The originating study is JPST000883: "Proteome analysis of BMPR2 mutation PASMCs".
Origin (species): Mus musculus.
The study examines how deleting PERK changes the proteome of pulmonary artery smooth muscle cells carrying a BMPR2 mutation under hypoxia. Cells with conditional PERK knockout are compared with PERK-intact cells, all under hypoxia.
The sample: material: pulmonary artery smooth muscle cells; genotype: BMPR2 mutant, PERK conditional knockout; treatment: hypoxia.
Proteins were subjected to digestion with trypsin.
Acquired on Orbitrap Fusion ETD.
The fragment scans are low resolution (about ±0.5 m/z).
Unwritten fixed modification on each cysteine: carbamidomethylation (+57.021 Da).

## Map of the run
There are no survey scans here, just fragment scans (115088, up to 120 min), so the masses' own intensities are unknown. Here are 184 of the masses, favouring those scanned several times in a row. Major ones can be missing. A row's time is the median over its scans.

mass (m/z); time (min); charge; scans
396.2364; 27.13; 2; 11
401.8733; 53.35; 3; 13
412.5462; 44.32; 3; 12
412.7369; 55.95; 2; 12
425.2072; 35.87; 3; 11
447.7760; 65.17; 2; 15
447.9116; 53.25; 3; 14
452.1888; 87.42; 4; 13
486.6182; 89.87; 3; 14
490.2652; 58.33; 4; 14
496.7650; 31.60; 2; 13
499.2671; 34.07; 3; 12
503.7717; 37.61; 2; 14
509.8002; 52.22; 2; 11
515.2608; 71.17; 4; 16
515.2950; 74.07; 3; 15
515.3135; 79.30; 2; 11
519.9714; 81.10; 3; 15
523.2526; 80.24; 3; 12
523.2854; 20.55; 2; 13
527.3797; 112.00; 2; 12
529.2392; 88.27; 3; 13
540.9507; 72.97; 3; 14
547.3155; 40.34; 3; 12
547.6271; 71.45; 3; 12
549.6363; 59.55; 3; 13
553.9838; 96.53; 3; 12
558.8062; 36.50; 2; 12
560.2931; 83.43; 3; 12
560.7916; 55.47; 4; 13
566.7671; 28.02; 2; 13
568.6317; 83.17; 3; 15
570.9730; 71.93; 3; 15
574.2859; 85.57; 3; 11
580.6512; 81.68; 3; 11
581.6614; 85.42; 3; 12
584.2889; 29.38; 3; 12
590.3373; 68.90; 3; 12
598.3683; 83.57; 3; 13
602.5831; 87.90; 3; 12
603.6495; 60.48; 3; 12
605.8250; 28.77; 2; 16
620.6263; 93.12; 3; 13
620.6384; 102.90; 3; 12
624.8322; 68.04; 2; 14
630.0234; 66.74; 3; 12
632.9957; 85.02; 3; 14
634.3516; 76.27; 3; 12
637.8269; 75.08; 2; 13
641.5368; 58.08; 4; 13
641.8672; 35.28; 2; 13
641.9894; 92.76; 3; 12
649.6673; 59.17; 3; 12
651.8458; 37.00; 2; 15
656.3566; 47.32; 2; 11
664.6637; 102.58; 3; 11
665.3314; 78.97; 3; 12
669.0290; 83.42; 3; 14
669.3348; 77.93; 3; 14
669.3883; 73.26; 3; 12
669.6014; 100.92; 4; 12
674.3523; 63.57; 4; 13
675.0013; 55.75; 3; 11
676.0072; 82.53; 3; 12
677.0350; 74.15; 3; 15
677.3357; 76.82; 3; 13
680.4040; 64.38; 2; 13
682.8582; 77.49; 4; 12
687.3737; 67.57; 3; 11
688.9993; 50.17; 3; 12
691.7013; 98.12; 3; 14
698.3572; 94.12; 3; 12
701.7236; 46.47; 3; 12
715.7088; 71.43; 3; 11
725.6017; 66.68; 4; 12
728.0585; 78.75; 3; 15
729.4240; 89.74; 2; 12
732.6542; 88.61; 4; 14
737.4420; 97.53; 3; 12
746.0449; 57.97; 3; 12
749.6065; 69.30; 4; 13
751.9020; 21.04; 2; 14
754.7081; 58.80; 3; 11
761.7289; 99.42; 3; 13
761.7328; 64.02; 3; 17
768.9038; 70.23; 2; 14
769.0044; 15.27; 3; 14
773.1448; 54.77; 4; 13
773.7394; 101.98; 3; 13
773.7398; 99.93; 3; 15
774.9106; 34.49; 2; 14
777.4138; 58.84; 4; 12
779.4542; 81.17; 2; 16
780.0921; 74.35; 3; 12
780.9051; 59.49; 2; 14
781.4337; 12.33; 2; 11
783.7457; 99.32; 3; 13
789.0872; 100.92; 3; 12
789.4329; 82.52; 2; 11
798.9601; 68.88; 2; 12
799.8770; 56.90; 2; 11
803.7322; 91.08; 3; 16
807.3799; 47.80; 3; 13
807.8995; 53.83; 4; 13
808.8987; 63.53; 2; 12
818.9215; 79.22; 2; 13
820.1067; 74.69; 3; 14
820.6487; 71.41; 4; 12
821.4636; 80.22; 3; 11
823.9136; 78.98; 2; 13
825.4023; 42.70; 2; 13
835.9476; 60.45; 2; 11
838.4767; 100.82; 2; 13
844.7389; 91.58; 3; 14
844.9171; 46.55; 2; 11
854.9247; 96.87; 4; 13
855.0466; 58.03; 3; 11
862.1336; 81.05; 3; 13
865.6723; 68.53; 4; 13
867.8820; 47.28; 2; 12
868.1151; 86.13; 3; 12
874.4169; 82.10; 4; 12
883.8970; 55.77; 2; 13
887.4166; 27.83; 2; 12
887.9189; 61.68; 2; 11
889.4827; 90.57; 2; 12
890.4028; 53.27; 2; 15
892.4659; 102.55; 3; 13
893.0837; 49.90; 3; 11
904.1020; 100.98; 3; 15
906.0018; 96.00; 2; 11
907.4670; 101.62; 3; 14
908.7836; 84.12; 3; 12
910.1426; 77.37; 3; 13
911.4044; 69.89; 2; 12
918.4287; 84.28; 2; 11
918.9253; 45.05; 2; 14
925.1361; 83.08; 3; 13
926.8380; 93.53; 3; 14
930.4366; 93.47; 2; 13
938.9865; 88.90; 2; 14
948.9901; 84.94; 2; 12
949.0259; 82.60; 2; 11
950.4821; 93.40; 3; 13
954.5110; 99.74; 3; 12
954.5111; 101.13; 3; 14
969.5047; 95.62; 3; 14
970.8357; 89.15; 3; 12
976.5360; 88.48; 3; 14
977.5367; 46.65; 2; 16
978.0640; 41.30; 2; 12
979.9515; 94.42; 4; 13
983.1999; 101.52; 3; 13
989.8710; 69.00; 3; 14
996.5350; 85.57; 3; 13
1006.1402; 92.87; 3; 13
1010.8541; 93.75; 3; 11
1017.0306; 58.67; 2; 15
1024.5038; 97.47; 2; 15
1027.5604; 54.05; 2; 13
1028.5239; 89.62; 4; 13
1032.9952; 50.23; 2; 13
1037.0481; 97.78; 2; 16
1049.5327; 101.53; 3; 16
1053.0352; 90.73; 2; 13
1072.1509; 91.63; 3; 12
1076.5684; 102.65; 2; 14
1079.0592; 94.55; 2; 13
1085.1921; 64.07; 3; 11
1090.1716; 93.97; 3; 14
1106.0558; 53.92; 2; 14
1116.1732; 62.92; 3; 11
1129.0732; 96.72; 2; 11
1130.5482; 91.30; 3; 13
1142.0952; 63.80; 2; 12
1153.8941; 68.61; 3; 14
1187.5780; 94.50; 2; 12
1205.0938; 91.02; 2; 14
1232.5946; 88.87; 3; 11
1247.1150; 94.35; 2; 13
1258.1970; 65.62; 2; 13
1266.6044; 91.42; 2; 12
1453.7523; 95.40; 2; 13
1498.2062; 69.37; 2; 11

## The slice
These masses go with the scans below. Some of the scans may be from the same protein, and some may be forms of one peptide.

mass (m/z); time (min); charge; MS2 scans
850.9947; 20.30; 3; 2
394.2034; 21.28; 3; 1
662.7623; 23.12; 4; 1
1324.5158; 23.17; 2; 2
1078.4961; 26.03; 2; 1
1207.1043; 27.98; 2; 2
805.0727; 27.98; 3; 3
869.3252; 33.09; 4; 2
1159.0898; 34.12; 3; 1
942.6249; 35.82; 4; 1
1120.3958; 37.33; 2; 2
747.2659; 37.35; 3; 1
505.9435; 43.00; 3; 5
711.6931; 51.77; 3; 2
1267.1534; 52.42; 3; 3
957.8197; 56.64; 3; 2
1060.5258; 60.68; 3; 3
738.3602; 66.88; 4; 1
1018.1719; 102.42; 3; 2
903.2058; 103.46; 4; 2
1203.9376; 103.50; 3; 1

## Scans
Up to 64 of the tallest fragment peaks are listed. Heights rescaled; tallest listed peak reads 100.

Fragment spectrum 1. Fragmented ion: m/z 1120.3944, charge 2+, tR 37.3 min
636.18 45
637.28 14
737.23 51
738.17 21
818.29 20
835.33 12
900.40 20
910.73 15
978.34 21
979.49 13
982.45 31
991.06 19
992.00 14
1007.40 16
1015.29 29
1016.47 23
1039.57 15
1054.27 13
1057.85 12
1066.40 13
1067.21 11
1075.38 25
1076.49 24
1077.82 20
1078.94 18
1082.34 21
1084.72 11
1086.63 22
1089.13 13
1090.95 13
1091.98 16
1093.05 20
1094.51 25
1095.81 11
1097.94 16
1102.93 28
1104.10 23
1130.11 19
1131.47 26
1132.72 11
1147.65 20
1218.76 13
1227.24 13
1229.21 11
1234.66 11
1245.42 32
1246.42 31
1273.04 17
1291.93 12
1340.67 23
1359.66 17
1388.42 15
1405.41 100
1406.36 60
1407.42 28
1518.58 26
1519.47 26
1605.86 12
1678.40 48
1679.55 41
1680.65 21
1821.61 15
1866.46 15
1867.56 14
Peptide matches: {"CVNGMCICDDDYTGEDCR": 0.99}
Protein: Tenascin (Tnc, Q80YX1)
Peak assignments:
636.18 45 y5
637.28 14 y5 iso1
737.23 51 y6
738.17 21 y6 iso1
818.29 20 b7-NH3
835.33 12 b7
900.40 20 y7
910.73 15 ?
978.34 21 b8-NH3
979.49 13 b8-NH3 iso1
982.45 31 ?
991.06 19 y16 2+
992.00 14 ?
1007.40 16 ?
1015.29 29 y8
1016.47 23 y8 iso1
1039.57 15 ?
1054.27 13 ?
1057.85 12 ?
1066.40 13 ?
1067.21 11 ?
1075.38 25 ?
1076.49 24 ?
1077.82 20 ?
1078.94 18 ?
1082.34 21 a9
1084.72 11 ?
1086.63 22 ?
1089.13 13 ?
1090.95 13 ?
1091.98 16 ?
1093.05 20 ?
1094.51 25 ?
1095.81 11 ?
1097.94 16 ?
1102.93 28 ?
1104.10 23 ?
1130.11 19 ?
1131.47 26 ?
1132.72 11 ?
1147.65 20 ?
1218.76 13 ?
1227.24 13 ?
1229.21 11 ?
1234.66 11 ?
1245.42 32 y10
1246.42 31 y10 iso1
1273.04 17 ?
1291.93 12 ?
1340.67 23 ?
1359.66 17 ?
1388.42 15 y11-NH3
1405.41 100 y11
1406.36 60 y11 iso1
1407.42 28 ?
1518.58 26 y12
1519.47 26 y12 iso1
1605.86 12 ?
1678.40 48 y13
1679.55 41 y13 iso1
1680.65 21 ?
1821.61 15 ?
1866.46 15 y15
1867.56 14 y15 iso1

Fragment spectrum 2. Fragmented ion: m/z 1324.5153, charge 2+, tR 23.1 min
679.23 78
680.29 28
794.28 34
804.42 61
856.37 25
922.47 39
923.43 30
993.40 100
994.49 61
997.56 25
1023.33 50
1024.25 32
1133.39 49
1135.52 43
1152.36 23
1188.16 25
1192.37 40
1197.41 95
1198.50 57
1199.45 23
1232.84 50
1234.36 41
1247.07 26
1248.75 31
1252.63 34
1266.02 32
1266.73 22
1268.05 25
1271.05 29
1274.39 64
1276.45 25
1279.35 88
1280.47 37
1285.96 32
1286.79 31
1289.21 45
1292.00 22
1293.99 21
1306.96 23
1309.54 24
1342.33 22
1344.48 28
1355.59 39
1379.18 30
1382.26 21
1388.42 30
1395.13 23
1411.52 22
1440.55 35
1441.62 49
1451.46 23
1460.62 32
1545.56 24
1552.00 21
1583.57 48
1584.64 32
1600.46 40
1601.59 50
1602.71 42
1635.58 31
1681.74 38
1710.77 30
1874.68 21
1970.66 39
Peptide matches: {"GQCEEGQCVCNEGFAGADCSEKR": 0.90}
Protein: Tenascin (Tnc, Q80YX1)
Peak assignments:
679.23 78 y5
680.29 28 y5 iso1
794.28 34 y6
804.42 61 ?
856.37 25 ?
922.47 39 y8
923.43 30 ?
993.40 100 y9
994.49 61 y9 iso1
997.56 25 ?
1023.33 50 y18 2+
1024.25 32 ?
1133.39 49 ?
1135.52 43 ?
1152.36 23 y20 2+
1188.16 25 ?
1192.37 40 ?
1197.41 95 y11
1198.50 57 y11 iso1
1199.45 23 ?
1232.84 50 ?
1234.36 41 ?
1247.07 26 ?
1248.75 31 ?
1252.63 34 ?
1266.02 32 ?
1266.73 22 ?
1268.05 25 ?
1271.05 29 ?
1274.39 64 ?
1276.45 25 ?
1279.35 88 ?
1280.47 37 ?
1285.96 32 ?
1286.79 31 ?
1289.21 45 ?
1292.00 22 ?
1293.99 21 ?
1306.96 23 ?
1309.54 24 y12-NH3
1342.33 22 ?
1344.48 28 ?
1355.59 39 ?
1379.18 30 ?
1382.26 21 ?
1388.42 30 ?
1395.13 23 ?
1411.52 22 ?
1440.55 35 y13
1441.62 49 ?
1451.46 23 b12
1460.62 32 ?
1545.56 24 ?
1552.00 21 ?
1583.57 48 ?
1584.64 32 ?
1600.46 40 y14
1601.59 50 y14 iso1
1602.71 42 ?
1635.58 31 ?
1681.74 38 ?
1710.77 30 ?
1874.68 21 ?
1970.66 39 ?

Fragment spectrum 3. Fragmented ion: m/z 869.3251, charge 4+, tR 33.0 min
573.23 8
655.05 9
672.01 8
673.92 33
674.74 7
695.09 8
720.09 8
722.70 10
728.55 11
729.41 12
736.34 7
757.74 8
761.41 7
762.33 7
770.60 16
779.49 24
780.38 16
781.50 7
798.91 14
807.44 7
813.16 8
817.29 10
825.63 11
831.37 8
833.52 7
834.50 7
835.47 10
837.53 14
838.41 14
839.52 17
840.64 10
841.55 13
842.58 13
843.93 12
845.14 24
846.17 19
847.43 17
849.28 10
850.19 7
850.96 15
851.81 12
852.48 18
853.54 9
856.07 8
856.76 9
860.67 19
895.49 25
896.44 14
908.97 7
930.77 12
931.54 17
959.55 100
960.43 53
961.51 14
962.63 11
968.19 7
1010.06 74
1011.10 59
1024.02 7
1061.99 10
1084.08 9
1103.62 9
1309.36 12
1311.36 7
Peptide matches: {"CLNGQCECDDGFTGADCGDLQCPNGCSGHGR": 0.90}
Protein: Tenascin (Tnc, Q80YX1)
Peak assignments:
573.23 8 b5
655.05 9 ?
672.01 8 y12 2+
673.92 33 y19 3+
674.74 7 ?
695.09 8 ?
720.09 8 ?
722.70 10 ?
728.55 11 ?
729.41 12 ?
736.34 7 ?
757.74 8 y14 2+
761.41 7 ?
762.33 7 ?
770.60 16 ?
779.49 24 ?
780.38 16 ?
781.50 7 ?
798.91 14 ?
807.44 7 ?
813.16 8 ?
817.29 10 ?
825.63 11 ?
831.37 8 ?
833.52 7 ?
834.50 7 ?
835.47 10 ?
837.53 14 ?
838.41 14 ?
839.52 17 ?
840.64 10 ?
841.55 13 ?
842.58 13 ?
843.93 12 ?
845.14 24 ?
846.17 19 ?
847.43 17 ?
849.28 10 ?
850.19 7 ?
850.96 15 ?
851.81 12 ?
852.48 18 ?
853.54 9 ?
856.07 8 ?
856.76 9 ?
860.67 19 ?
895.49 25 y16 2+
896.44 14 ?
908.97 7 ?
930.77 12 y17 2+
931.54 17 ?
959.55 100 y18 2+
960.43 53 ?
961.51 14 ?
962.63 11 ?
968.19 7 y26 3+
1010.06 74 y19 2+
1011.10 59 ?
1024.02 7 ?
1061.99 10 ?
1084.08 9 ?
1103.62 9 ?
1309.36 12 b11
1311.36 7 ?

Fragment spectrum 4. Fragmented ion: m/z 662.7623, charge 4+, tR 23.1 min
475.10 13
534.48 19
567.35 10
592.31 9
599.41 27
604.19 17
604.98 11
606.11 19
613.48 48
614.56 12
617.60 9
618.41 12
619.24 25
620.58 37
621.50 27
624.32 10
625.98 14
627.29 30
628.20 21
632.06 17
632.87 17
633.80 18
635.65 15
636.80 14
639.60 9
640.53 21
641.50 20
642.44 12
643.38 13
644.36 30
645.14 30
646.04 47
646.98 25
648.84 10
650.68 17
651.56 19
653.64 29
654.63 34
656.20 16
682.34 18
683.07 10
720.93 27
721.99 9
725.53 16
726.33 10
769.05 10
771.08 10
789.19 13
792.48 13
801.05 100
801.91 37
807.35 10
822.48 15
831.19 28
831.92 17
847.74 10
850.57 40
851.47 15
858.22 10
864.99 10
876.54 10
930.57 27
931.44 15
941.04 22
Peptide matches: {"GQCEEGQCVCNEGFAGADCSEKR": 0.90}
Protein: Tenascin (Tnc, Q80YX1)
Peak assignments:
475.10 13 ?
534.48 19 ?
567.35 10 ?
592.31 9 ?
599.41 27 y11 2+
604.19 17 b5
604.98 11 ?
606.11 19 ?
613.48 48 ?
614.56 12 ?
617.60 9 ?
618.41 12 ?
619.24 25 ?
620.58 37 y16 3+
621.50 27 ?
624.32 10 ?
625.98 14 ?
627.29 30 ?
628.20 21 ?
632.06 17 ?
632.87 17 ?
633.80 18 ?
635.65 15 ?
636.80 14 ?
639.60 9 ?
640.53 21 ?
641.50 20 ?
642.44 12 ?
643.38 13 ?
644.36 30 ?
645.14 30 ?
646.04 47 ?
646.98 25 ?
648.84 10 ?
650.68 17 ?
651.56 19 ?
653.64 29 ?
654.63 34 ?
656.20 16 ?
682.34 18 ?
683.07 10 ?
720.93 27 y13 2+
721.99 9 ?
725.53 16 ?
726.33 10 ?
769.05 10 ?
771.08 10 ?
789.19 13 b7
792.48 13 ?
801.05 100 y14 2+
801.91 37 ?
807.35 10 ?
822.48 15 ?
831.19 28 ?
831.92 17 ?
847.74 10 ?
850.57 40 y15 2+
851.47 15 ?
858.22 10 ?
864.99 10 ?
876.54 10 ?
930.57 27 y16 2+
931.44 15 ?
941.04 22 ?

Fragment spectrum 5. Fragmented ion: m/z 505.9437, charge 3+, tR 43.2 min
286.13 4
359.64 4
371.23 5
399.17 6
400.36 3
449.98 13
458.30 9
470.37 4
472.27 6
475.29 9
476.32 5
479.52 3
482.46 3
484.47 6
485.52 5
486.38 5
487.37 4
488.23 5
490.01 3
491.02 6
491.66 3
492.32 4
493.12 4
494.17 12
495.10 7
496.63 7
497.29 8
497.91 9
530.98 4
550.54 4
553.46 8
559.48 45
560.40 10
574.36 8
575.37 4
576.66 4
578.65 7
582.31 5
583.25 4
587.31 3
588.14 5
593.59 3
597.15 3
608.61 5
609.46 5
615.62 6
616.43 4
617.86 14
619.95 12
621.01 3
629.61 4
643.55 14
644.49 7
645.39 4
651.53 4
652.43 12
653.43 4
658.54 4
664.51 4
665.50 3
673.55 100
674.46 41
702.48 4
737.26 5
Peptide matches: {"AVDIPGLKADTPYR": 0.95}
Protein: Tenascin (Tnc, Q80YX1)
Peak assignments:
286.13 4 ?
359.64 4 ?
371.23 5 ?
399.17 6 ?
400.36 3 ?
449.98 13 ?
458.30 9 ?
470.37 4 ?
472.27 6 ?
475.29 9 ?
476.32 5 ?
479.52 3 ?
482.46 3 ?
484.47 6 ?
485.52 5 ?
486.38 5 ?
487.37 4 ?
488.23 5 ?
490.01 3 ?
491.02 6 ?
491.66 3 ?
492.32 4 ?
493.12 4 ?
494.17 12 ?
495.10 7 ?
496.63 7 ?
497.29 8 ?
497.91 9 ?
530.98 4 ?
550.54 4 ?
553.46 8 b6
559.48 45 y10 2+
560.40 10 ?
574.36 8 ?
575.37 4 ?
576.66 4 ?
578.65 7 ?
582.31 5 ?
583.25 4 ?
587.31 3 ?
588.14 5 ?
593.59 3 ?
597.15 3 ?
608.61 5 ?
609.46 5 ?
615.62 6 ?
616.43 4 ?
617.86 14 ?
619.95 12 ?
621.01 3 ?
629.61 4 ?
643.55 14 ?
644.49 7 ?
645.39 4 ?
651.53 4 y5
652.43 12 ?
653.43 4 ?
658.54 4 ?
664.51 4 ?
665.50 3 ?
673.55 100 y12 2+
674.46 41 ?
702.48 4 ?
737.26 5 ?

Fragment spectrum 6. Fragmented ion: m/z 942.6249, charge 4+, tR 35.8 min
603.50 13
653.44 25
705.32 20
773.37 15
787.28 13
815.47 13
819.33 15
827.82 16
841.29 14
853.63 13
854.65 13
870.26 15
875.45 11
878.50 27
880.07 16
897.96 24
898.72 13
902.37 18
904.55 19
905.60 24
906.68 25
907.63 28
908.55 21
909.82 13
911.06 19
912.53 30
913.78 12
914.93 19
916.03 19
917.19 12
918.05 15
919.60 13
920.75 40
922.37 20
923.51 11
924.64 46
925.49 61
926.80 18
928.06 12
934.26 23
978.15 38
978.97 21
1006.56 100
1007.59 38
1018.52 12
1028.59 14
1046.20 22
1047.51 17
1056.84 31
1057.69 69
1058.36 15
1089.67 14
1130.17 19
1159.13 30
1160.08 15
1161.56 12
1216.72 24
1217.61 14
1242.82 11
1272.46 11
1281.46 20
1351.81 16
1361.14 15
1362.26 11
Peptide matches: {"GRCVDGQCICEDGFTGPDCAELSCPSDCHGHGR picked at isotope +1": 0.90}
Protein: Tenascin (Tnc, Q80YX1)
Peak assignments:
603.50 13 ?
653.44 25 ?
705.32 20 y6-H2O or y19 3+
773.37 15 b7
787.28 13 ?
815.47 13 ?
819.33 15 ?
827.82 16 b14 2+
841.29 14 ?
853.63 13 ?
854.65 13 ?
870.26 15 ?
875.45 11 ?
878.50 27 b15 2+
880.07 16 ?
897.96 24 ?
898.72 13 ?
902.37 18 ?
904.55 19 ?
905.60 24 ?
906.68 25 ?
907.63 28 ?
908.55 21 ?
909.82 13 ?
911.06 19 ?
912.53 30 ?
913.78 12 ?
914.93 19 ?
916.03 19 ?
917.19 12 ?
918.05 15 ?
919.60 13 ?
920.75 40 ?
922.37 20 ?
923.51 11 ?
924.64 46 ?
925.49 61 y8
926.80 18 ?
928.06 12 ?
934.26 23 ?
978.15 38 y17 2+
978.97 21 ?
1006.56 100 y18 2+
1007.59 38 ?
1018.52 12 ?
1028.59 14 ?
1046.20 22 ?
1047.51 17 ?
1056.84 31 y19 2+
1057.69 69 ?
1058.36 15 ?
1089.67 14 ?
1130.17 19 ?
1159.13 30 y21 2+
1160.08 15 ?
1161.56 12 ?
1216.72 24 y22 2+
1217.61 14 ?
1242.82 11 ?
1272.46 11 ?
1281.46 20 ?
1351.81 16 ?
1361.14 15 y24 2+
1362.26 11 ?

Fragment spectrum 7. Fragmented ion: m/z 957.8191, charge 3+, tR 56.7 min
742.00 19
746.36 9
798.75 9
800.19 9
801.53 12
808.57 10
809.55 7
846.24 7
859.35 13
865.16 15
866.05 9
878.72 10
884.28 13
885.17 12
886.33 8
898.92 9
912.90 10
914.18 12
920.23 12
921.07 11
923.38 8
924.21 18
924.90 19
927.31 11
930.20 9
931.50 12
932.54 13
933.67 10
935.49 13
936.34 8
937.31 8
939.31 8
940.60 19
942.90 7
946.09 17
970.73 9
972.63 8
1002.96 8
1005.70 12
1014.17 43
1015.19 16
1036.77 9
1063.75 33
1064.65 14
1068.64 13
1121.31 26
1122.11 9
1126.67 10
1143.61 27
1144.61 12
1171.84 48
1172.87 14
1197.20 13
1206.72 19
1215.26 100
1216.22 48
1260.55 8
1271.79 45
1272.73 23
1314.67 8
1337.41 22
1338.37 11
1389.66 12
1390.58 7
Peptide matches: {"TPMLSTDVSTAREPEIGNLNVSDVTPK": 0.99}
Protein: Tenascin (Tnc, Q80YX1)
Peak assignments:
742.00 19 ?
746.36 9 b7
798.75 9 ?
800.19 9 ?
801.53 12 ?
808.57 10 b15 2+
809.55 7 ?
846.24 7 ?
859.35 13 y8
865.16 15 b16 2+
866.05 9 ?
878.72 10 ?
884.28 13 ?
885.17 12 ?
886.33 8 ?
898.92 9 ?
912.90 10 ?
914.18 12 ?
920.23 12 y17 2+
921.07 11 ?
923.38 8 ?
924.21 18 ?
924.90 19 ?
927.31 11 ?
930.20 9 ?
931.50 12 ?
932.54 13 b9
933.67 10 ?
935.49 13 ?
936.34 8 ?
937.31 8 ?
939.31 8 ?
940.60 19 ?
942.90 7 ?
946.09 17 ?
970.73 9 y18 2+
972.63 8 y9
1002.96 8 ?
1005.70 12 ?
1014.17 43 y19 2+
1015.19 16 ?
1036.77 9 ?
1063.75 33 y20 2+
1064.65 14 ?
1068.64 13 ?
1121.31 26 y21 2+
1122.11 9 ?
1126.67 10 ?
1143.61 27 y11
1144.61 12 y11 iso1
1171.84 48 y22 2+
1172.87 14 ?
1197.20 13 ?
1206.72 19 ?
1215.26 100 y23 2+
1216.22 48 ?
1260.55 8 b12
1271.79 45 y24 2+
1272.73 23 ?
1314.67 8 b25 2+
1337.41 22 y25 2+
1338.37 11 ?
1389.66 12 b13
1390.58 7 b13 iso1

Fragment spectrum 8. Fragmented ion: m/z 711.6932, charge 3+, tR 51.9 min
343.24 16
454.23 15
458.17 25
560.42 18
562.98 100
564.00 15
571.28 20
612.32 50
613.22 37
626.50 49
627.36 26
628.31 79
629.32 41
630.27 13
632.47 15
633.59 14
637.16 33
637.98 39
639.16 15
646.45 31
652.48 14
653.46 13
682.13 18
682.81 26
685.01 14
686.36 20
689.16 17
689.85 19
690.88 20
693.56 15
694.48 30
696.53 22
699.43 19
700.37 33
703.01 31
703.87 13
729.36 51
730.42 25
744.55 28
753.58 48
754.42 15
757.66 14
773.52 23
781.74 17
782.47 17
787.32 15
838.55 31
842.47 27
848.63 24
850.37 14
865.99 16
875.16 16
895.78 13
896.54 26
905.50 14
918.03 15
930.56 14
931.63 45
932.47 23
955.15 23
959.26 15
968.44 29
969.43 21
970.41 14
Peptide matches: {"VDMASNPAKETFITGLDAPR": 0.90}
Protein: Tenascin (Tnc, Q80YX1)
Peak assignments:
343.24 16 y3
454.23 15 ?
458.17 25 y4
560.42 18 ?
562.98 100 ?
564.00 15 ?
571.28 20 y5
612.32 50 ?
613.22 37 ?
626.50 49 ?
627.36 26 ?
628.31 79 y6
629.32 41 y6 iso1
630.27 13 ?
632.47 15 ?
633.59 14 ?
637.16 33 ?
637.98 39 ?
639.16 15 ?
646.45 31 b12 2+
652.48 14 ?
653.46 13 ?
682.13 18 ?
682.81 26 ?
685.01 14 ?
686.36 20 ?
689.16 17 ?
689.85 19 ?
690.88 20 ?
693.56 15 ?
694.48 30 ?
696.53 22 ?
699.43 19 ?
700.37 33 ?
703.01 31 b13 2+
703.87 13 ?
729.36 51 y7
730.42 25 y7 iso1
744.55 28 ?
753.58 48 b14 2+
754.42 15 ?
757.66 14 ?
773.52 23 ?
781.74 17 ?
782.47 17 ?
787.32 15 ?
838.55 31 b16 2+
842.47 27 y8
848.63 24 ?
850.37 14 ?
865.99 16 ?
875.16 16 ?
895.78 13 ?
896.54 26 ?
905.50 14 ?
918.03 15 ?
930.56 14 ?
931.63 45 b18 2+
932.47 23 ?
955.15 23 ?
959.26 15 ?
968.44 29 ?
969.43 21 ?
970.41 14 ?

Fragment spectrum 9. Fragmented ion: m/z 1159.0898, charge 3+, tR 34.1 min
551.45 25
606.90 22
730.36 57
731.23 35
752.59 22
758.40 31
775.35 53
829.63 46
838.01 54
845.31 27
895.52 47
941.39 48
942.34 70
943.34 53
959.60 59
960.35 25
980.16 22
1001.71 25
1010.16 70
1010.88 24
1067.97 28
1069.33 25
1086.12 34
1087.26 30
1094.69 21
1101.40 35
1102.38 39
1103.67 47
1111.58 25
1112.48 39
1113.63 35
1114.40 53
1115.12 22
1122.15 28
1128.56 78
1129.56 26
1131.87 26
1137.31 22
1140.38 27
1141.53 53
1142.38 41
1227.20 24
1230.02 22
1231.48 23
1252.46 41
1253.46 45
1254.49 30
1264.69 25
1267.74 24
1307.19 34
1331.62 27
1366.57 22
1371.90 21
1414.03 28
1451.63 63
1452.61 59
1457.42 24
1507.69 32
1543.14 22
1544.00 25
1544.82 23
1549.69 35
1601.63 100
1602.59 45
Peptide matches: {"CLNGQCECDDGFTGADCGDLQCPN[Deamidated]GCSGHGR": 0.80}
Protein: Tenascin (Tnc, Q80YX1), if the peptide is right
Peak assignments:
551.45 25 ?
606.90 22 ?
730.36 57 y7
731.23 35 y7 iso1
752.59 22 ?
758.40 31 y14 2+
775.35 53 ?
829.63 46 ?
838.01 54 ?
845.31 27 y8
895.52 47 ?
941.39 48 ?
942.34 70 y9
943.34 53 y9 iso1
959.60 59 ?
960.35 25 ?
980.16 22 ?
1001.71 25 ?
1010.16 70 y19 2+
1010.88 24 ?
1067.97 28 ?
1069.33 25 ?
1086.12 34 ?
1087.26 30 ?
1094.69 21 ?
1101.40 35 ?
1102.38 39 y10
1103.67 47 ?
1111.58 25 ?
1112.48 39 y21 2+
1113.63 35 ?
1114.40 53 b20-H2O 2+
1115.12 22 ?
1122.15 28 ?
1128.56 78 ?
1129.56 26 ?
1131.87 26 ?
1137.31 22 b9
1140.38 27 ?
1141.53 53 ?
1142.38 41 ?
1227.20 24 ?
1230.02 22 ?
1231.48 23 ?
1252.46 41 b10
1253.46 45 ?
1254.49 30 ?
1264.69 25 ?
1267.74 24 b22 2+
1307.19 34 b23-H2O 2+ or y24 2+
1331.62 27 ?
1366.57 22 ?
1371.90 21 y25 2+
1414.03 28 ?
1451.63 63 ?
1452.61 59 ?
1457.42 24 ?
1507.69 32 ?
1543.14 22 ?
1544.00 25 ?
1544.82 23 ?
1549.69 35 ?
1601.63 100 y29 2+
1602.59 45 ?

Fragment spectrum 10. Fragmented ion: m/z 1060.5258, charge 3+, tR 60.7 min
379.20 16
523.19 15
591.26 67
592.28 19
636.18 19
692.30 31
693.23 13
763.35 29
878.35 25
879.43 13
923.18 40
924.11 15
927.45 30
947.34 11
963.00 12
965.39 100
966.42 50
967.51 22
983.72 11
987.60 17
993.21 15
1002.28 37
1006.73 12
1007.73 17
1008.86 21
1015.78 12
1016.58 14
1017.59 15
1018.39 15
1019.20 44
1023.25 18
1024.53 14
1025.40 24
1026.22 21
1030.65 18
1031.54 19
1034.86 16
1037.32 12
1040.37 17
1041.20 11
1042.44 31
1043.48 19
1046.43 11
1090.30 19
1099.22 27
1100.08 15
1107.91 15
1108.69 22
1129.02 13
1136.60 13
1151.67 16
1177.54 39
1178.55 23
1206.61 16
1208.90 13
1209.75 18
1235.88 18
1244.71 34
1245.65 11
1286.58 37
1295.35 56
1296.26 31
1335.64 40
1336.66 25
Peptide matches: {"TKTISTTATTEAEPEVDNLLVSDATPDGFR": 0.90}
Protein: a variant or close relative of Tenascin (Tnc, Q80YX1)
Peak assignments:
379.20 16 y3
523.19 15 ?
591.26 67 y5
592.28 19 y5 iso1
636.18 19 ?
692.30 31 y6
693.23 13 y6 iso1
763.35 29 y7
878.35 25 y8
879.43 13 y8 iso1
923.18 40 y17 2+
924.11 15 ?
927.45 30 ?
947.34 11 y9-H2O
963.00 12 ?
965.39 100 y9
966.42 50 y9 iso1
967.51 22 ?
983.72 11 ?
987.60 17 y18 2+
993.21 15 ?
1002.28 37 b19 2+
1006.73 12 ?
1007.73 17 ?
1008.86 21 ?
1015.78 12 ?
1016.58 14 ?
1017.59 15 ?
1018.39 15 ?
1019.20 44 ?
1023.25 18 y19 2+
1024.53 14 ?
1025.40 24 ?
1026.22 21 ?
1030.65 18 ?
1031.54 19 ?
1034.86 16 ?
1037.32 12 ?
1040.37 17 ?
1041.20 11 ?
1042.44 31 ?
1043.48 19 ?
1046.43 11 y10-H2O
1090.30 19 ?
1099.22 27 b21-H2O 2+
1100.08 15 ?
1107.91 15 ?
1108.69 22 ?
1129.02 13 ?
1136.60 13 ?
1151.67 16 b22 2+
1177.54 39 y11
1178.55 23 y11 iso1
1206.61 16 b12
1208.90 13 ?
1209.75 18 ?
1235.88 18 ?
1244.71 34 b24 2+
1245.65 11 ?
1286.58 37 ?
1295.35 56 b25 2+
1296.26 31 ?
1335.64 40 b13
1336.66 25 b13 iso1

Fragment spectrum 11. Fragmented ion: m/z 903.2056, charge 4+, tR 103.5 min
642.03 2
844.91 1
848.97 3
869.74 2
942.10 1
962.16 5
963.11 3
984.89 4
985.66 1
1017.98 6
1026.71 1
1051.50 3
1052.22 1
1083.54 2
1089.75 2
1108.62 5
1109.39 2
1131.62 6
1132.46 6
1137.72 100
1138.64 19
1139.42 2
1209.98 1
Peptide matches: {"TVSGNTVEYELHDLEPATEYILSIFAEKGQQK": 0.90}
Protein: Tenascin (Tnc, Q80YX1)
Peak assignments:
642.03 2 ?
844.91 1 ?
848.97 3 ?
869.74 2 ?
942.10 1 ?
962.16 5 y17 2+
963.11 3 ?
984.89 4 y25 3+
985.66 1 ?
1017.98 6 ?
1026.71 1 ?
1051.50 3 y27 3+
1052.22 1 ?
1083.54 2 ?
1089.75 2 ?
1108.62 5 ?
1109.39 2 ?
1131.62 6 ?
1132.46 6 ?
1137.72 100 y30 3+
1138.64 19 ?
1139.42 2 ?
1209.98 1 ?

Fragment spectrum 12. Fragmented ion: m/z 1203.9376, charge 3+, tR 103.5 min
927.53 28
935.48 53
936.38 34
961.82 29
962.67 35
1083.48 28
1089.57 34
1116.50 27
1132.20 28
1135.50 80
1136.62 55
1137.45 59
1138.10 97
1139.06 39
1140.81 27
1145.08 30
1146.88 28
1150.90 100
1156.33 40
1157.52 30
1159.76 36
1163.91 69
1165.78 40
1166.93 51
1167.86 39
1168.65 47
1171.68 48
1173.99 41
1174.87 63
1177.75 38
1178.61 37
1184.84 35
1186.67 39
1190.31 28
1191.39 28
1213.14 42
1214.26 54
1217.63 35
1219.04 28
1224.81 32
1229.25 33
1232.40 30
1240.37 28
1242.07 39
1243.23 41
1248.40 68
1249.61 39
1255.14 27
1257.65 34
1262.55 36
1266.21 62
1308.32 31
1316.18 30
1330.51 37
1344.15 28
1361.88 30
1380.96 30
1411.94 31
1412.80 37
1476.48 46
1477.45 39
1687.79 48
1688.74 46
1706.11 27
Peptide matches: {"TVSGNTVEYELHDLEPATEYILSIFAEKGQQK": 0.90}
Protein: Tenascin (Tnc, Q80YX1)
Peak assignments:
927.53 28 ?
935.48 53 y8
936.38 34 y8 iso1
961.82 29 y17 2+
962.67 35 ?
1083.48 28 y19 2+ or y28-H2O 3+
1089.57 34 ?
1116.50 27 b20-NH3 2+ or b20-H2O 2+
1132.20 28 ?
1135.50 80 y10
1136.62 55 y10 iso1
1137.45 59 y30 3+
1138.10 97 ?
1139.06 39 ?
1140.81 27 y20 2+
1145.08 30 ?
1146.88 28 ?
1150.90 100 ?
1156.33 40 ?
1157.52 30 ?
1159.76 36 ?
1163.91 69 ?
1165.78 40 ?
1166.93 51 ?
1167.86 39 ?
1168.65 47 ?
1171.68 48 ?
1173.99 41 ?
1174.87 63 ?
1177.75 38 ?
1178.61 37 ?
1184.84 35 ?
1186.67 39 ?
1190.31 28 ?
1191.39 28 ?
1213.14 42 ?
1214.26 54 ?
1217.63 35 ?
1219.04 28 ?
1224.81 32 ?
1229.25 33 ?
1232.40 30 ?
1240.37 28 ?
1242.07 39 ?
1243.23 41 ?
1248.40 68 y11
1249.61 39 ?
1255.14 27 ?
1257.65 34 ?
1262.55 36 ?
1266.21 62 ?
1308.32 31 ?
1316.18 30 ?
1330.51 37 b12 or y23 2+
1344.15 28 ?
1361.88 30 y12
1380.96 30 ?
1411.94 31 y24 2+ or b25 2+
1412.80 37 ?
1476.48 46 y25 2+
1477.45 39 ?
1687.79 48 b15
1688.74 46 b15 iso1
1706.11 27 ?

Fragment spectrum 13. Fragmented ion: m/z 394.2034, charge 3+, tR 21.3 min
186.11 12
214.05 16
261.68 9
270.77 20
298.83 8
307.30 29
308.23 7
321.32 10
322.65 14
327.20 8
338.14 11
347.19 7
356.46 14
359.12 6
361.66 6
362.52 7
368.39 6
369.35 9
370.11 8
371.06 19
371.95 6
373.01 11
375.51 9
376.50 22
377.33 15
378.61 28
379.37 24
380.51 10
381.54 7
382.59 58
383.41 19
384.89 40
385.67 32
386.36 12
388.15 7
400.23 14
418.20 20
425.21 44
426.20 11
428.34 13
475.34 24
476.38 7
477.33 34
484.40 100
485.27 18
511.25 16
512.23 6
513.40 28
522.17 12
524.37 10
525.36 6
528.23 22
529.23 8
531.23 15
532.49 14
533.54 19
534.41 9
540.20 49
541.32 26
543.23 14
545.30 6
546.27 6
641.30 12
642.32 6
Peptide matches: {"NVKADIDSYR": 0.99}
Protein: Tenascin (Tnc, Q80YX1)
Peak assignments:
186.11 12 a2
214.05 16 b2
261.68 9 ?
270.77 20 ?
298.83 8 ?
307.30 29 ?
308.23 7 ?
321.32 10 b6 2+
322.65 14 ?
327.20 8 y5 2+
338.14 11 y2
347.19 7 ?
356.46 14 ?
359.12 6 ?
361.66 6 ?
362.52 7 ?
368.39 6 ?
369.35 9 ?
370.11 8 ?
371.06 19 ?
371.95 6 ?
373.01 11 ?
375.51 9 ?
376.50 22 ?
377.33 15 ?
378.61 28 b7 2+
379.37 24 ?
380.51 10 ?
381.54 7 ?
382.59 58 ?
383.41 19 ?
384.89 40 y6 2+
385.67 32 ?
386.36 12 ?
388.15 7 ?
400.23 14 ?
418.20 20 ?
425.21 44 y3
426.20 11 y3 iso1
428.34 13 ?
475.34 24 ?
476.38 7 ?
477.33 34 ?
484.40 100 y8 2+
485.27 18 ?
511.25 16 ?
512.23 6 ?
513.40 28 ?
522.17 12 ?
524.37 10 ?
525.36 6 ?
528.23 22 b5
529.23 8 b5 iso1
531.23 15 ?
532.49 14 ?
533.54 19 ?
534.41 9 ?
540.20 49 y4
541.32 26 ?
543.23 14 ?
545.30 6 ?
546.27 6 ?
641.30 12 b6
642.32 6 b6 iso1

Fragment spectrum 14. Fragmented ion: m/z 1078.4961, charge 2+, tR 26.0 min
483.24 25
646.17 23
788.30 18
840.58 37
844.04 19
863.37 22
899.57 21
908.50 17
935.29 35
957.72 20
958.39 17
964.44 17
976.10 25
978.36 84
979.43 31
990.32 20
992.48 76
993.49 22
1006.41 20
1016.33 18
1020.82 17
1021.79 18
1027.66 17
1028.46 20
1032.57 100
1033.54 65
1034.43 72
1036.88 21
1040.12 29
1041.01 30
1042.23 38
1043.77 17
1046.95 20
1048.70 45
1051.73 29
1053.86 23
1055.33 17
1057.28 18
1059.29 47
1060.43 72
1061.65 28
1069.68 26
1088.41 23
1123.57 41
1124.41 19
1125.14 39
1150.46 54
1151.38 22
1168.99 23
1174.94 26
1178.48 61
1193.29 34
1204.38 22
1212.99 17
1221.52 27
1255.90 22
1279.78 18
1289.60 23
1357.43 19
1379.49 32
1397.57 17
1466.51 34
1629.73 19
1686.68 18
Peptide matches: {"LKVEGYSGTAGDSMNYHNGR": 0.99}
Protein: Tenascin (Tnc, Q80YX1)
Peak assignments:
483.24 25 y4
646.17 23 y5
788.30 18 ?
840.58 37 ?
844.04 19 y16 2+
863.37 22 ?
899.57 21 ?
908.50 17 y17 2+
935.29 35 b9
957.72 20 ?
958.39 17 ?
964.44 17 ?
976.10 25 ?
978.36 84 y8
979.43 31 y8 iso1
990.32 20 ?
992.48 76 ?
993.49 22 ?
1006.41 20 b10
1016.33 18 ?
1020.82 17 ?
1021.79 18 y19 2+
1027.66 17 ?
1028.46 20 ?
1032.57 100 ?
1033.54 65 ?
1034.43 72 ?
1036.88 21 ?
1040.12 29 ?
1041.01 30 ?
1042.23 38 ?
1043.77 17 ?
1046.95 20 ?
1048.70 45 ?
1051.73 29 ?
1053.86 23 ?
1055.33 17 ?
1057.28 18 ?
1059.29 47 ?
1060.43 72 ?
1061.65 28 ?
1069.68 26 parent-H2O 2+
1088.41 23 ?
1123.57 41 ?
1124.41 19 ?
1125.14 39 ?
1150.46 54 y10
1151.38 22 y10 iso1
1168.99 23 ?
1174.94 26 ?
1178.48 61 b12
1193.29 34 ?
1204.38 22 y11-NH3
1212.99 17 ?
1221.52 27 y11
1255.90 22 ?
1279.78 18 ?
1289.60 23 ?
1357.43 19 ?
1379.49 32 y13
1397.57 17 ?
1466.51 34 y14
1629.73 19 y15
1686.68 18 y16

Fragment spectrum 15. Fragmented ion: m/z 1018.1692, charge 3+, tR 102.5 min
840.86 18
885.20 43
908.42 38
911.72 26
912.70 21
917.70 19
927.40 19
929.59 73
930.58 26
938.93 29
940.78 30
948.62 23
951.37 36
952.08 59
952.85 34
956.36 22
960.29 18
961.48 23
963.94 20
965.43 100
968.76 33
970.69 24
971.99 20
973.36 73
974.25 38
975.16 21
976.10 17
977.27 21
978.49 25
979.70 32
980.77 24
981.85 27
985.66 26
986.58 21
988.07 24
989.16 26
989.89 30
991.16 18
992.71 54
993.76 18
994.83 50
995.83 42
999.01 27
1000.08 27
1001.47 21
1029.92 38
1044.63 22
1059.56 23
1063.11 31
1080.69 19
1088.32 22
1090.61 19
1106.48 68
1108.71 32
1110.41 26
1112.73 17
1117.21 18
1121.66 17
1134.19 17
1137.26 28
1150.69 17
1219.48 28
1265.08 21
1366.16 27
Peptide matches: none found

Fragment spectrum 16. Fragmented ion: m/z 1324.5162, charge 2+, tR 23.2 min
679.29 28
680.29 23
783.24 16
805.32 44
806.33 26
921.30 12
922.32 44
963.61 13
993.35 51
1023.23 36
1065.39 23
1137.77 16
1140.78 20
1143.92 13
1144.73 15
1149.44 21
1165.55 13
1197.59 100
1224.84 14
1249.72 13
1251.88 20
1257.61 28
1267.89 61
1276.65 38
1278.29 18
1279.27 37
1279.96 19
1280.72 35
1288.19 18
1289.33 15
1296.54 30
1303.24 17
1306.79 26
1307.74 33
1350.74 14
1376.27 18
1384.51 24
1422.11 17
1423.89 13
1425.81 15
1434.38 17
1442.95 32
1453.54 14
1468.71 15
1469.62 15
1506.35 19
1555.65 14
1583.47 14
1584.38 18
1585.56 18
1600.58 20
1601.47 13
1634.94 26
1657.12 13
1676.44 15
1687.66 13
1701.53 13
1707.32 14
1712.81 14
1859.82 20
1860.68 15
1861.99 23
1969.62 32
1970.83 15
The same precursor as scan 2 and at about the same time. Recurring here: scan 2's y5, y8, y9, y11, y14 and y18 2+.
Peptide matches: {"GQCEEGQCVCNEGFAGADCSEKR": 0.90}
Protein: Tenascin (Tnc, Q80YX1)
Peak assignments:
679.29 28 y5
680.29 23 ?
783.24 16 ?
805.32 44 ?
806.33 26 ?
921.30 12 a8
922.32 44 y8
963.61 13 ?
993.35 51 y9
1023.23 36 y18 2+
1065.39 23 ?
1137.77 16 ?
1140.78 20 ?
1143.92 13 ?
1144.73 15 ?
1149.44 21 ?
1165.55 13 ?
1197.59 100 y11
1224.84 14 ?
1249.72 13 ?
1251.88 20 ?
1257.61 28 ?
1267.89 61 ?
1276.65 38 ?
1278.29 18 ?
1279.27 37 ?
1279.96 19 ?
1280.72 35 ?
1288.19 18 ?
1289.33 15 ?
1296.54 30 ?
1303.24 17 ?
1306.79 26 ?
1307.74 33 ?
1350.74 14 ?
1376.27 18 ?
1384.51 24 ?
1422.11 17 ?
1423.89 13 ?
1425.81 15 ?
1434.38 17 b12-NH3
1442.95 32 ?
1453.54 14 ?
1468.71 15 ?
1469.62 15 ?
1506.35 19 ?
1555.65 14 ?
1583.47 14 ?
1584.38 18 ?
1585.56 18 ?
1600.58 20 y14
1601.47 13 y14 iso1
1634.94 26 ?
1657.12 13 ?
1676.44 15 ?
1687.66 13 ?
1701.53 13 ?
1707.32 14 ?
1712.81 14 ?
1859.82 20 y16
1860.68 15 y16 iso1
1861.99 23 ?
1969.62 32 b18
1970.83 15 ?

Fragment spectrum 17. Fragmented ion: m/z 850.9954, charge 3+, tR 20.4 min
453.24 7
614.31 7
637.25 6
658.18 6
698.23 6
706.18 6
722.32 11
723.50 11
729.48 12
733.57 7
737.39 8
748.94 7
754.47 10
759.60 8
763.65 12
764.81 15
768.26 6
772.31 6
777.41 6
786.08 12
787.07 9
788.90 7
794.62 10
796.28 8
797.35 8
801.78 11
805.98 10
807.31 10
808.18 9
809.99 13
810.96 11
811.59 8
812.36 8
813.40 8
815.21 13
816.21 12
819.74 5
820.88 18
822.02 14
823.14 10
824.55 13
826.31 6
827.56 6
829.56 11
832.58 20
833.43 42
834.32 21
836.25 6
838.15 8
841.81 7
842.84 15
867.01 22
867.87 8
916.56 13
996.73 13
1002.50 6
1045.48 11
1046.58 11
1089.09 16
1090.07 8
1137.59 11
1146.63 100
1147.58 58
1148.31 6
Peptide matches: {"CVN[Deamidated]GQCVCDEGYTGEDCSQRR": 0.35}
Protein: Tenascin (Tnc, Q80YX1), if the peptide is right
Peak assignments:
453.24 7 ?
614.31 7 ?
637.25 6 ?
658.18 6 ?
698.23 6 ?
706.18 6 y5
722.32 11 b12 2+
723.50 11 ?
729.48 12 y12 2+
733.57 7 ?
737.39 8 ?
748.94 7 ?
754.47 10 ?
759.60 8 ?
763.65 12 ?
764.81 15 ?
768.26 6 ?
772.31 6 ?
777.41 6 ?
786.08 12 ?
787.07 9 ?
788.90 7 ?
794.62 10 ?
796.28 8 ?
797.35 8 ?
801.78 11 ?
805.98 10 ?
807.31 10 ?
808.18 9 ?
809.99 13 ?
810.96 11 ?
811.59 8 ?
812.36 8 ?
813.40 8 ?
815.21 13 ?
816.21 12 ?
819.74 5 ?
820.88 18 ?
822.02 14 ?
823.14 10 ?
824.55 13 ?
826.31 6 ?
827.56 6 ?
829.56 11 ?
832.58 20 ?
833.43 42 ?
834.32 21 ?
836.25 6 ?
838.15 8 ?
841.81 7 ?
842.84 15 ?
867.01 22 y14 2+
867.87 8 ?
916.56 13 y15 2+
996.73 13 y16 2+
1002.50 6 ?
1045.48 11 ?
1046.58 11 ?
1089.09 16 y18 2+
1090.07 8 ?
1137.59 11 ?
1146.63 100 y19 2+
1147.58 58 ?
1148.31 6 ?

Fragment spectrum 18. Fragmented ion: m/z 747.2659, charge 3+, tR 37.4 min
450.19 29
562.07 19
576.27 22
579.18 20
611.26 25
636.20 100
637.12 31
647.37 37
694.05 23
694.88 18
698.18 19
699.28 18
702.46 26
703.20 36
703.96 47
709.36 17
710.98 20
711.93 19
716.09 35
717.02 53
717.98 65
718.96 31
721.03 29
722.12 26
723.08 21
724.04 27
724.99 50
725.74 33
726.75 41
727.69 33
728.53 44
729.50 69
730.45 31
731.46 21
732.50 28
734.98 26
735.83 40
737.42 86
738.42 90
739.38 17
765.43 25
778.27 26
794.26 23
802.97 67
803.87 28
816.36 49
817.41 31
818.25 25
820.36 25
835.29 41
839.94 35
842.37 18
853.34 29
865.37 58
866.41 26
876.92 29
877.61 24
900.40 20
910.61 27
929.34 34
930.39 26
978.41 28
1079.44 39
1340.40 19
The same neutral mass as scan 1, in a different charge state and at about the same time. Recurring here: that scan's b7, y5, y6 and y7.
Peptide matches: {"CVNGMCICDDDYTGEDCR": 0.90}
Protein: Tenascin (Tnc, Q80YX1)
Peak assignments:
450.19 29 y3
562.07 19 b5 or y4-NH3
576.27 22 ?
579.18 20 y4
611.26 25 ?
636.20 100 y5
637.12 31 y5 iso1
647.37 37 ?
694.05 23 ?
694.88 18 ?
698.18 19 ?
699.28 18 ?
702.46 26 ?
703.20 36 y11 2+
703.96 47 ?
709.36 17 ?
710.98 20 ?
711.93 19 ?
716.09 35 ?
717.02 53 ?
717.98 65 ?
718.96 31 ?
721.03 29 ?
722.12 26 ?
723.08 21 ?
724.04 27 ?
724.99 50 ?
725.74 33 ?
726.75 41 ?
727.69 33 ?
728.53 44 ?
729.50 69 ?
730.45 31 ?
731.46 21 ?
732.50 28 ?
734.98 26 ?
735.83 40 ?
737.42 86 y6
738.42 90 ?
739.38 17 ?
765.43 25 ?
778.27 26 ?
794.26 23 ?
802.97 67 b13 2+
803.87 28 ?
816.36 49 ?
817.41 31 ?
818.25 25 ?
820.36 25 ?
835.29 41 b7
839.94 35 y13 2+
842.37 18 ?
853.34 29 ?
865.37 58 ?
866.41 26 ?
876.92 29 ?
877.61 24 ?
900.40 20 y7
910.61 27 ?
929.34 34 ?
930.39 26 ?
978.41 28 ?
1079.44 39 ?
1340.40 19 b11

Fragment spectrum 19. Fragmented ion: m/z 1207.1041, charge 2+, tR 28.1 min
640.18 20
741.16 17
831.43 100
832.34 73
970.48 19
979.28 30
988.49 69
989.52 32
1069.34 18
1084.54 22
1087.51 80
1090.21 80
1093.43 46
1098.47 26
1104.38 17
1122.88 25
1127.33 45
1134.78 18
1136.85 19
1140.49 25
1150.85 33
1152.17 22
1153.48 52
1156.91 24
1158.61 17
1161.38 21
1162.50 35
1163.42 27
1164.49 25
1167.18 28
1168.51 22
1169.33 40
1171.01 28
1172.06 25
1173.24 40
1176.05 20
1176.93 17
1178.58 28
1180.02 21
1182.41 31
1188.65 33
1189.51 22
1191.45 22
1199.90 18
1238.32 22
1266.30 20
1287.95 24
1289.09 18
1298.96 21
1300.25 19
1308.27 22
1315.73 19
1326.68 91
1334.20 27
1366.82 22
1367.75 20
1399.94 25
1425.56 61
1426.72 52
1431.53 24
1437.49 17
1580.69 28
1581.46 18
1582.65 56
Peptide matches: {"YAPISGGDHAEIDVPKSQQATTK": 0.60}
Protein: Tenascin (Tnc, Q80YX1), if the peptide is right
Peak assignments:
640.18 20 ?
741.16 17 ?
831.43 100 ?
832.34 73 ?
970.48 19 y9-H2O
979.28 30 ?
988.49 69 y9
989.52 32 y9 iso1
1069.34 18 ?
1084.54 22 ?
1087.51 80 y10
1090.21 80 y21 2+
1093.43 46 ?
1098.47 26 b11
1104.38 17 ?
1122.88 25 ?
1127.33 45 ?
1134.78 18 ?
1136.85 19 ?
1140.49 25 ?
1150.85 33 ?
1152.17 22 ?
1153.48 52 ?
1156.91 24 ?
1158.61 17 ?
1161.38 21 ?
1162.50 35 ?
1163.42 27 ?
1164.49 25 ?
1167.18 28 ?
1168.51 22 ?
1169.33 40 ?
1171.01 28 ?
1172.06 25 ?
1173.24 40 ?
1176.05 20 ?
1176.93 17 ?
1178.58 28 ?
1180.02 21 ?
1182.41 31 ?
1188.65 33 ?
1189.51 22 ?
1191.45 22 ?
1199.90 18 ?
1238.32 22 ?
1266.30 20 ?
1287.95 24 ?
1289.09 18 ?
1298.96 21 ?
1300.25 19 ?
1308.27 22 ?
1315.73 19 y12
1326.68 91 b13
1334.20 27 ?
1366.82 22 ?
1367.75 20 ?
1399.94 25 ?
1425.56 61 b14
1426.72 52 b14 iso1
1431.53 24 ?
1437.49 17 ?
1580.69 28 ?
1581.46 18 ?
1582.65 56 ?

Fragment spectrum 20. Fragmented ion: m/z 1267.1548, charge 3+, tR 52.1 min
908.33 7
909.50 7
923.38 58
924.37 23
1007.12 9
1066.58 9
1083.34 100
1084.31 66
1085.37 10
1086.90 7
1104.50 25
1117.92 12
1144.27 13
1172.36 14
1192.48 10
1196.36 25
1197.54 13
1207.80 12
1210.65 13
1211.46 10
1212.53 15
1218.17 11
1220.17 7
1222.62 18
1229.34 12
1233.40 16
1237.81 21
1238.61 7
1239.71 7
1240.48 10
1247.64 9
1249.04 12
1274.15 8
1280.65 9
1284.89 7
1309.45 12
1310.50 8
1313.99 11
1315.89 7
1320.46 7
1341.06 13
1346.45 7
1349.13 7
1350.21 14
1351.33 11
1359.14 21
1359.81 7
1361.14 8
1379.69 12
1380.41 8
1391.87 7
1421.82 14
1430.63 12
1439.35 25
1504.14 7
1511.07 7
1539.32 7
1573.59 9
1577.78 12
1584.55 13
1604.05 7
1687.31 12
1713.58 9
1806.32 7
Peptide matches: {"GRCVENECVCDEGFTGEDCSELICPNDCFDR": 0.90}
Protein: Tenascin (Tnc, Q80YX1)
Peak assignments:
908.33 7 ?
909.50 7 ?
923.38 58 y7
924.37 23 y7 iso1
1007.12 9 ?
1066.58 9 ?
1083.34 100 y8
1084.31 66 y8 iso1
1085.37 10 ?
1086.90 7 ?
1104.50 25 b9
1117.92 12 y18 2+
1144.27 13 ?
1172.36 14 ?
1192.48 10 ?
1196.36 25 y9
1197.54 13 y9 iso1
1207.80 12 ?
1210.65 13 ?
1211.46 10 ?
1212.53 15 ?
1218.17 11 ?
1220.17 7 ?
1222.62 18 ?
1229.34 12 ?
1233.40 16 ?
1237.81 21 ?
1238.61 7 ?
1239.71 7 ?
1240.48 10 ?
1247.64 9 ?
1249.04 12 ?
1274.15 8 ?
1280.65 9 ?
1284.89 7 ?
1309.45 12 y10
1310.50 8 y10 iso1
1313.99 11 ?
1315.89 7 ?
1320.46 7 ?
1341.06 13 ?
1346.45 7 ?
1349.13 7 ?
1350.21 14 b23-H2O 2+
1351.33 11 ?
1359.14 21 b23 2+
1359.81 7 ?
1361.14 8 ?
1379.69 12 b11
1380.41 8 ?
1391.87 7 ?
1421.82 14 ?
1430.63 12 ?
1439.35 25 b24 2+
1504.14 7 ?
1511.07 7 ?
1539.32 7 ?
1573.59 9 ?
1577.78 12 ?
1584.55 13 ?
1604.05 7 ?
1687.31 12 ?
1713.58 9 y28 2+
1806.32 7 ?

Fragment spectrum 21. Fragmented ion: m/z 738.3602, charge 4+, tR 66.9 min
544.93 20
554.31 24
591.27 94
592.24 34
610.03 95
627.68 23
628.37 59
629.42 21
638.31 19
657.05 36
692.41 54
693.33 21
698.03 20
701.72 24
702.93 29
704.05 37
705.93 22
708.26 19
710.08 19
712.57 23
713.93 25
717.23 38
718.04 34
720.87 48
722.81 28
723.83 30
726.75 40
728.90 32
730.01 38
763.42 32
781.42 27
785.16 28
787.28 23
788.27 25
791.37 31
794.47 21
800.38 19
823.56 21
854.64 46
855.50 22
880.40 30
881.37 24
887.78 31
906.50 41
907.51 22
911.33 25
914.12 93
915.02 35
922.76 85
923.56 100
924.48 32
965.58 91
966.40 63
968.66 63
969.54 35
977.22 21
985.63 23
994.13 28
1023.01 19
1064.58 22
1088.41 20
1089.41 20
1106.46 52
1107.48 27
Relative to scan 10, this peptide measures about 229.14 Da lighter. Recurring here: that scan's y5, y6, y7, y9 and y19 2+. Shifted by that mass, divided by the ion's charge: that scan's b19 2+ to 887.78 (b17 2+ here).
Peptide matches: {"TISTTATTEAEPEVDNLLVSDATPDGFR": 0.90}
Protein: a variant or close relative of Tenascin (Tnc, Q80YX1)
Peak assignments:
544.93 20 ?
554.31 24 ?
591.27 94 y5
592.24 34 y5 iso1
610.03 95 ?
627.68 23 ?
628.37 59 ?
629.42 21 ?
638.31 19 ?
657.05 36 ?
692.41 54 y6
693.33 21 y6 iso1
698.03 20 ?
701.72 24 ?
702.93 29 y13 2+
704.05 37 ?
705.93 22 ?
708.26 19 ?
710.08 19 ?
712.57 23 ?
713.93 25 ?
717.23 38 ?
718.04 34 ?
720.87 48 ?
722.81 28 ?
723.83 30 ?
726.75 40 ?
728.90 32 ?
730.01 38 ?
763.42 32 y7
781.42 27 ?
785.16 28 ?
787.28 23 ?
788.27 25 ?
791.37 31 ?
794.47 21 ?
800.38 19 ?
823.56 21 ?
854.64 46 ?
855.50 22 ?
880.40 30 ?
881.37 24 ?
887.78 31 b17 2+
906.50 41 b9
907.51 22 b9 iso1
911.33 25 ?
914.12 93 ?
915.02 35 ?
922.76 85 ?
923.56 100 ?
924.48 32 ?
965.58 91 y9
966.40 63 y9 iso1
968.66 63 ?
969.54 35 ?
977.22 21 ?
985.63 23 ?
994.13 28 ?
1023.01 19 y19 2+
1064.58 22 y10
1088.41 20 ?
1089.41 20 ?
1106.46 52 ?
1107.48 27 ?

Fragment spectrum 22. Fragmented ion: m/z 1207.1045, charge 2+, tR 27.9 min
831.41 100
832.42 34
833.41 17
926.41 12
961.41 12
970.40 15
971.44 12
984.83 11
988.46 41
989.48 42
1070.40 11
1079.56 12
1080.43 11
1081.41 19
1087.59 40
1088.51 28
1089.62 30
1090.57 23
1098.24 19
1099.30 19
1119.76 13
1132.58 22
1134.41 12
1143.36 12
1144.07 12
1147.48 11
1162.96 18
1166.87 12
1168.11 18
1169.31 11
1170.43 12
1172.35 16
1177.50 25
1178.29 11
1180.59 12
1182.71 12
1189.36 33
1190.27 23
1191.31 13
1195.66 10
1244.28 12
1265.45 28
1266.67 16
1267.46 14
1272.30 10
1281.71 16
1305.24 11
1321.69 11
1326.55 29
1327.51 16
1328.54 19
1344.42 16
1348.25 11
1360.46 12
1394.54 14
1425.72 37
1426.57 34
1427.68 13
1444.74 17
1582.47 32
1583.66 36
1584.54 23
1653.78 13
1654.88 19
Peptide matches: {"YAPISGGDHAEIDVPKSQQATTK": 0.90}
Protein: Tenascin (Tnc, Q80YX1)
Peak assignments:
831.41 100 ?
832.42 34 ?
833.41 17 ?
926.41 12 ?
961.41 12 ?
970.40 15 ?
971.44 12 ?
984.83 11 ?
988.46 41 y9
989.48 42 ?
1070.40 11 ?
1079.56 12 ?
1080.43 11 ?
1081.41 19 ?
1087.59 40 y10
1088.51 28 y10 iso1
1089.62 30 ?
1090.57 23 ?
1098.24 19 ?
1099.30 19 ?
1119.76 13 ?
1132.58 22 ?
1134.41 12 ?
1143.36 12 ?
1144.07 12 ?
1147.48 11 ?
1162.96 18 ?
1166.87 12 ?
1168.11 18 ?
1169.31 11 ?
1170.43 12 ?
1172.35 16 ?
1177.50 25 ?
1178.29 11 ?
1180.59 12 ?
1182.71 12 ?
1189.36 33 ?
1190.27 23 ?
1191.31 13 ?
1195.66 10 ?
1244.28 12 ?
1265.45 28 ?
1266.67 16 ?
1267.46 14 ?
1272.30 10 ?
1281.71 16 ?
1305.24 11 ?
1321.69 11 ?
1326.55 29 b13
1327.51 16 b13 iso1
1328.54 19 ?
1344.42 16 ?
1348.25 11 ?
1360.46 12 ?
1394.54 14 ?
1425.72 37 b14
1426.57 34 b14 iso1
1427.68 13 ?
1444.74 17 y13
1582.47 32 ?
1583.66 36 ?
1584.54 23 ?
1653.78 13 ?
1654.88 19 ?

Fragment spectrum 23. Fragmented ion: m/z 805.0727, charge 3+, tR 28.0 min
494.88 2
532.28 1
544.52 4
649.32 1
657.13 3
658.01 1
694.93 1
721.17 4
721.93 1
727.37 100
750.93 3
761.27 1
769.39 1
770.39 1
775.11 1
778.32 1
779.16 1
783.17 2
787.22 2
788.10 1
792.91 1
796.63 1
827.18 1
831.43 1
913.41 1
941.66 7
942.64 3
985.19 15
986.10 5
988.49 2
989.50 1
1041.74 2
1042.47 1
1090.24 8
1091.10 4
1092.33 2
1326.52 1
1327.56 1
Peptide matches: {"YAPISGGDHAEIDVPKSQQATTK": 0.90}
Protein: Tenascin (Tnc, Q80YX1)
Peak assignments:
494.88 2 y9 2+
532.28 1 ?
544.52 4 y10 2+
649.32 1 ?
657.13 3 y19 3+
658.01 1 ?
694.93 1 ?
721.17 4 ?
721.93 1 ?
727.37 100 y21 3+
750.93 3 ?
761.27 1 ?
769.39 1 ?
770.39 1 ?
775.11 1 ?
778.32 1 ?
779.16 1 ?
783.17 2 ?
787.22 2 ?
788.10 1 ?
792.91 1 ?
796.63 1 ?
827.18 1 ?
831.43 1 ?
913.41 1 ?
941.66 7 y18 2+
942.64 3 ?
985.19 15 y19 2+
986.10 5 ?
988.49 2 ?
989.50 1 ?
1041.74 2 ?
1042.47 1 ?
1090.24 8 y21 2+
1091.10 4 ?
1092.33 2 ?
1326.52 1 ?
1327.56 1 ?

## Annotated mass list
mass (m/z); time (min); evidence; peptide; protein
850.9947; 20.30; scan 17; CVN[Deamidated]GQCVCDEGYTGEDCSQRR (only a guess); Tnc, if the peptide is right
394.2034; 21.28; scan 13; NVKADIDSYR; Tnc
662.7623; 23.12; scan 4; GQCEEGQCVCNEGFAGADCSEKR; Tnc
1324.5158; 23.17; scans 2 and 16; GQCEEGQCVCNEGFAGADCSEKR; Tnc
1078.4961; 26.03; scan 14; LKVEGYSGTAGDSMNYHNGR; Tnc
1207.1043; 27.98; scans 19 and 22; YAPISGGDHAEIDVPKSQQATTK; Tnc
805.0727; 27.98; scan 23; YAPISGGDHAEIDVPKSQQATTK; Tnc
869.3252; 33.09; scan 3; CLNGQCECDDGFTGADCGDLQCPNGCSGHGR; Tnc
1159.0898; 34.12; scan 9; CLNGQCECDDGFTGADCGDLQCPN[Deamidated]GCSGHGR (uncertain); Tnc, if the peptide is right
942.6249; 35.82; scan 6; GRCVDGQCICEDGFTGPDCAELSCPSDCHGHGR picked at isotope +1; Tnc
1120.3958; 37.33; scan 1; CVNGMCICDDDYTGEDCR; Tnc
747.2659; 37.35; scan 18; CVNGMCICDDDYTGEDCR; Tnc
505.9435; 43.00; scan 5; AVDIPGLKADTPYR; Tnc
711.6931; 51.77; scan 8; VDMASNPAKETFITGLDAPR; Tnc
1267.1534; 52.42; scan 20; GRCVENECVCDEGFTGEDCSELICPNDCFDR; Tnc
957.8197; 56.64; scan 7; TPMLSTDVSTAREPEIGNLNVSDVTPK; Tnc
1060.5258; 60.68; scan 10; TKTISTTATTEAEPEVDNLLVSDATPDGFR; a variant or close relative of Tnc
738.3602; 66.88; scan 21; TISTTATTEAEPEVDNLLVSDATPDGFR; a variant or close relative of Tnc
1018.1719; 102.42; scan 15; no label; -
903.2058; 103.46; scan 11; TVSGNTVEYELHDLEPATEYILSIFAEKGQQK; Tnc
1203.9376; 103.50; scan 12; TVSGNTVEYELHDLEPATEYILSIFAEKGQQK; Tnc

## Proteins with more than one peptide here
- Scans 1, 2, 3, 4, 5, 6, 7, 8, 10, 11, 12, 13, 14, 16, 18, 20, 21, 22 and 23: 14 peptides of Tenascin (Tnc, Q80YX1) or of its close relatives. Scans 9, 17 and 19 may belong here too.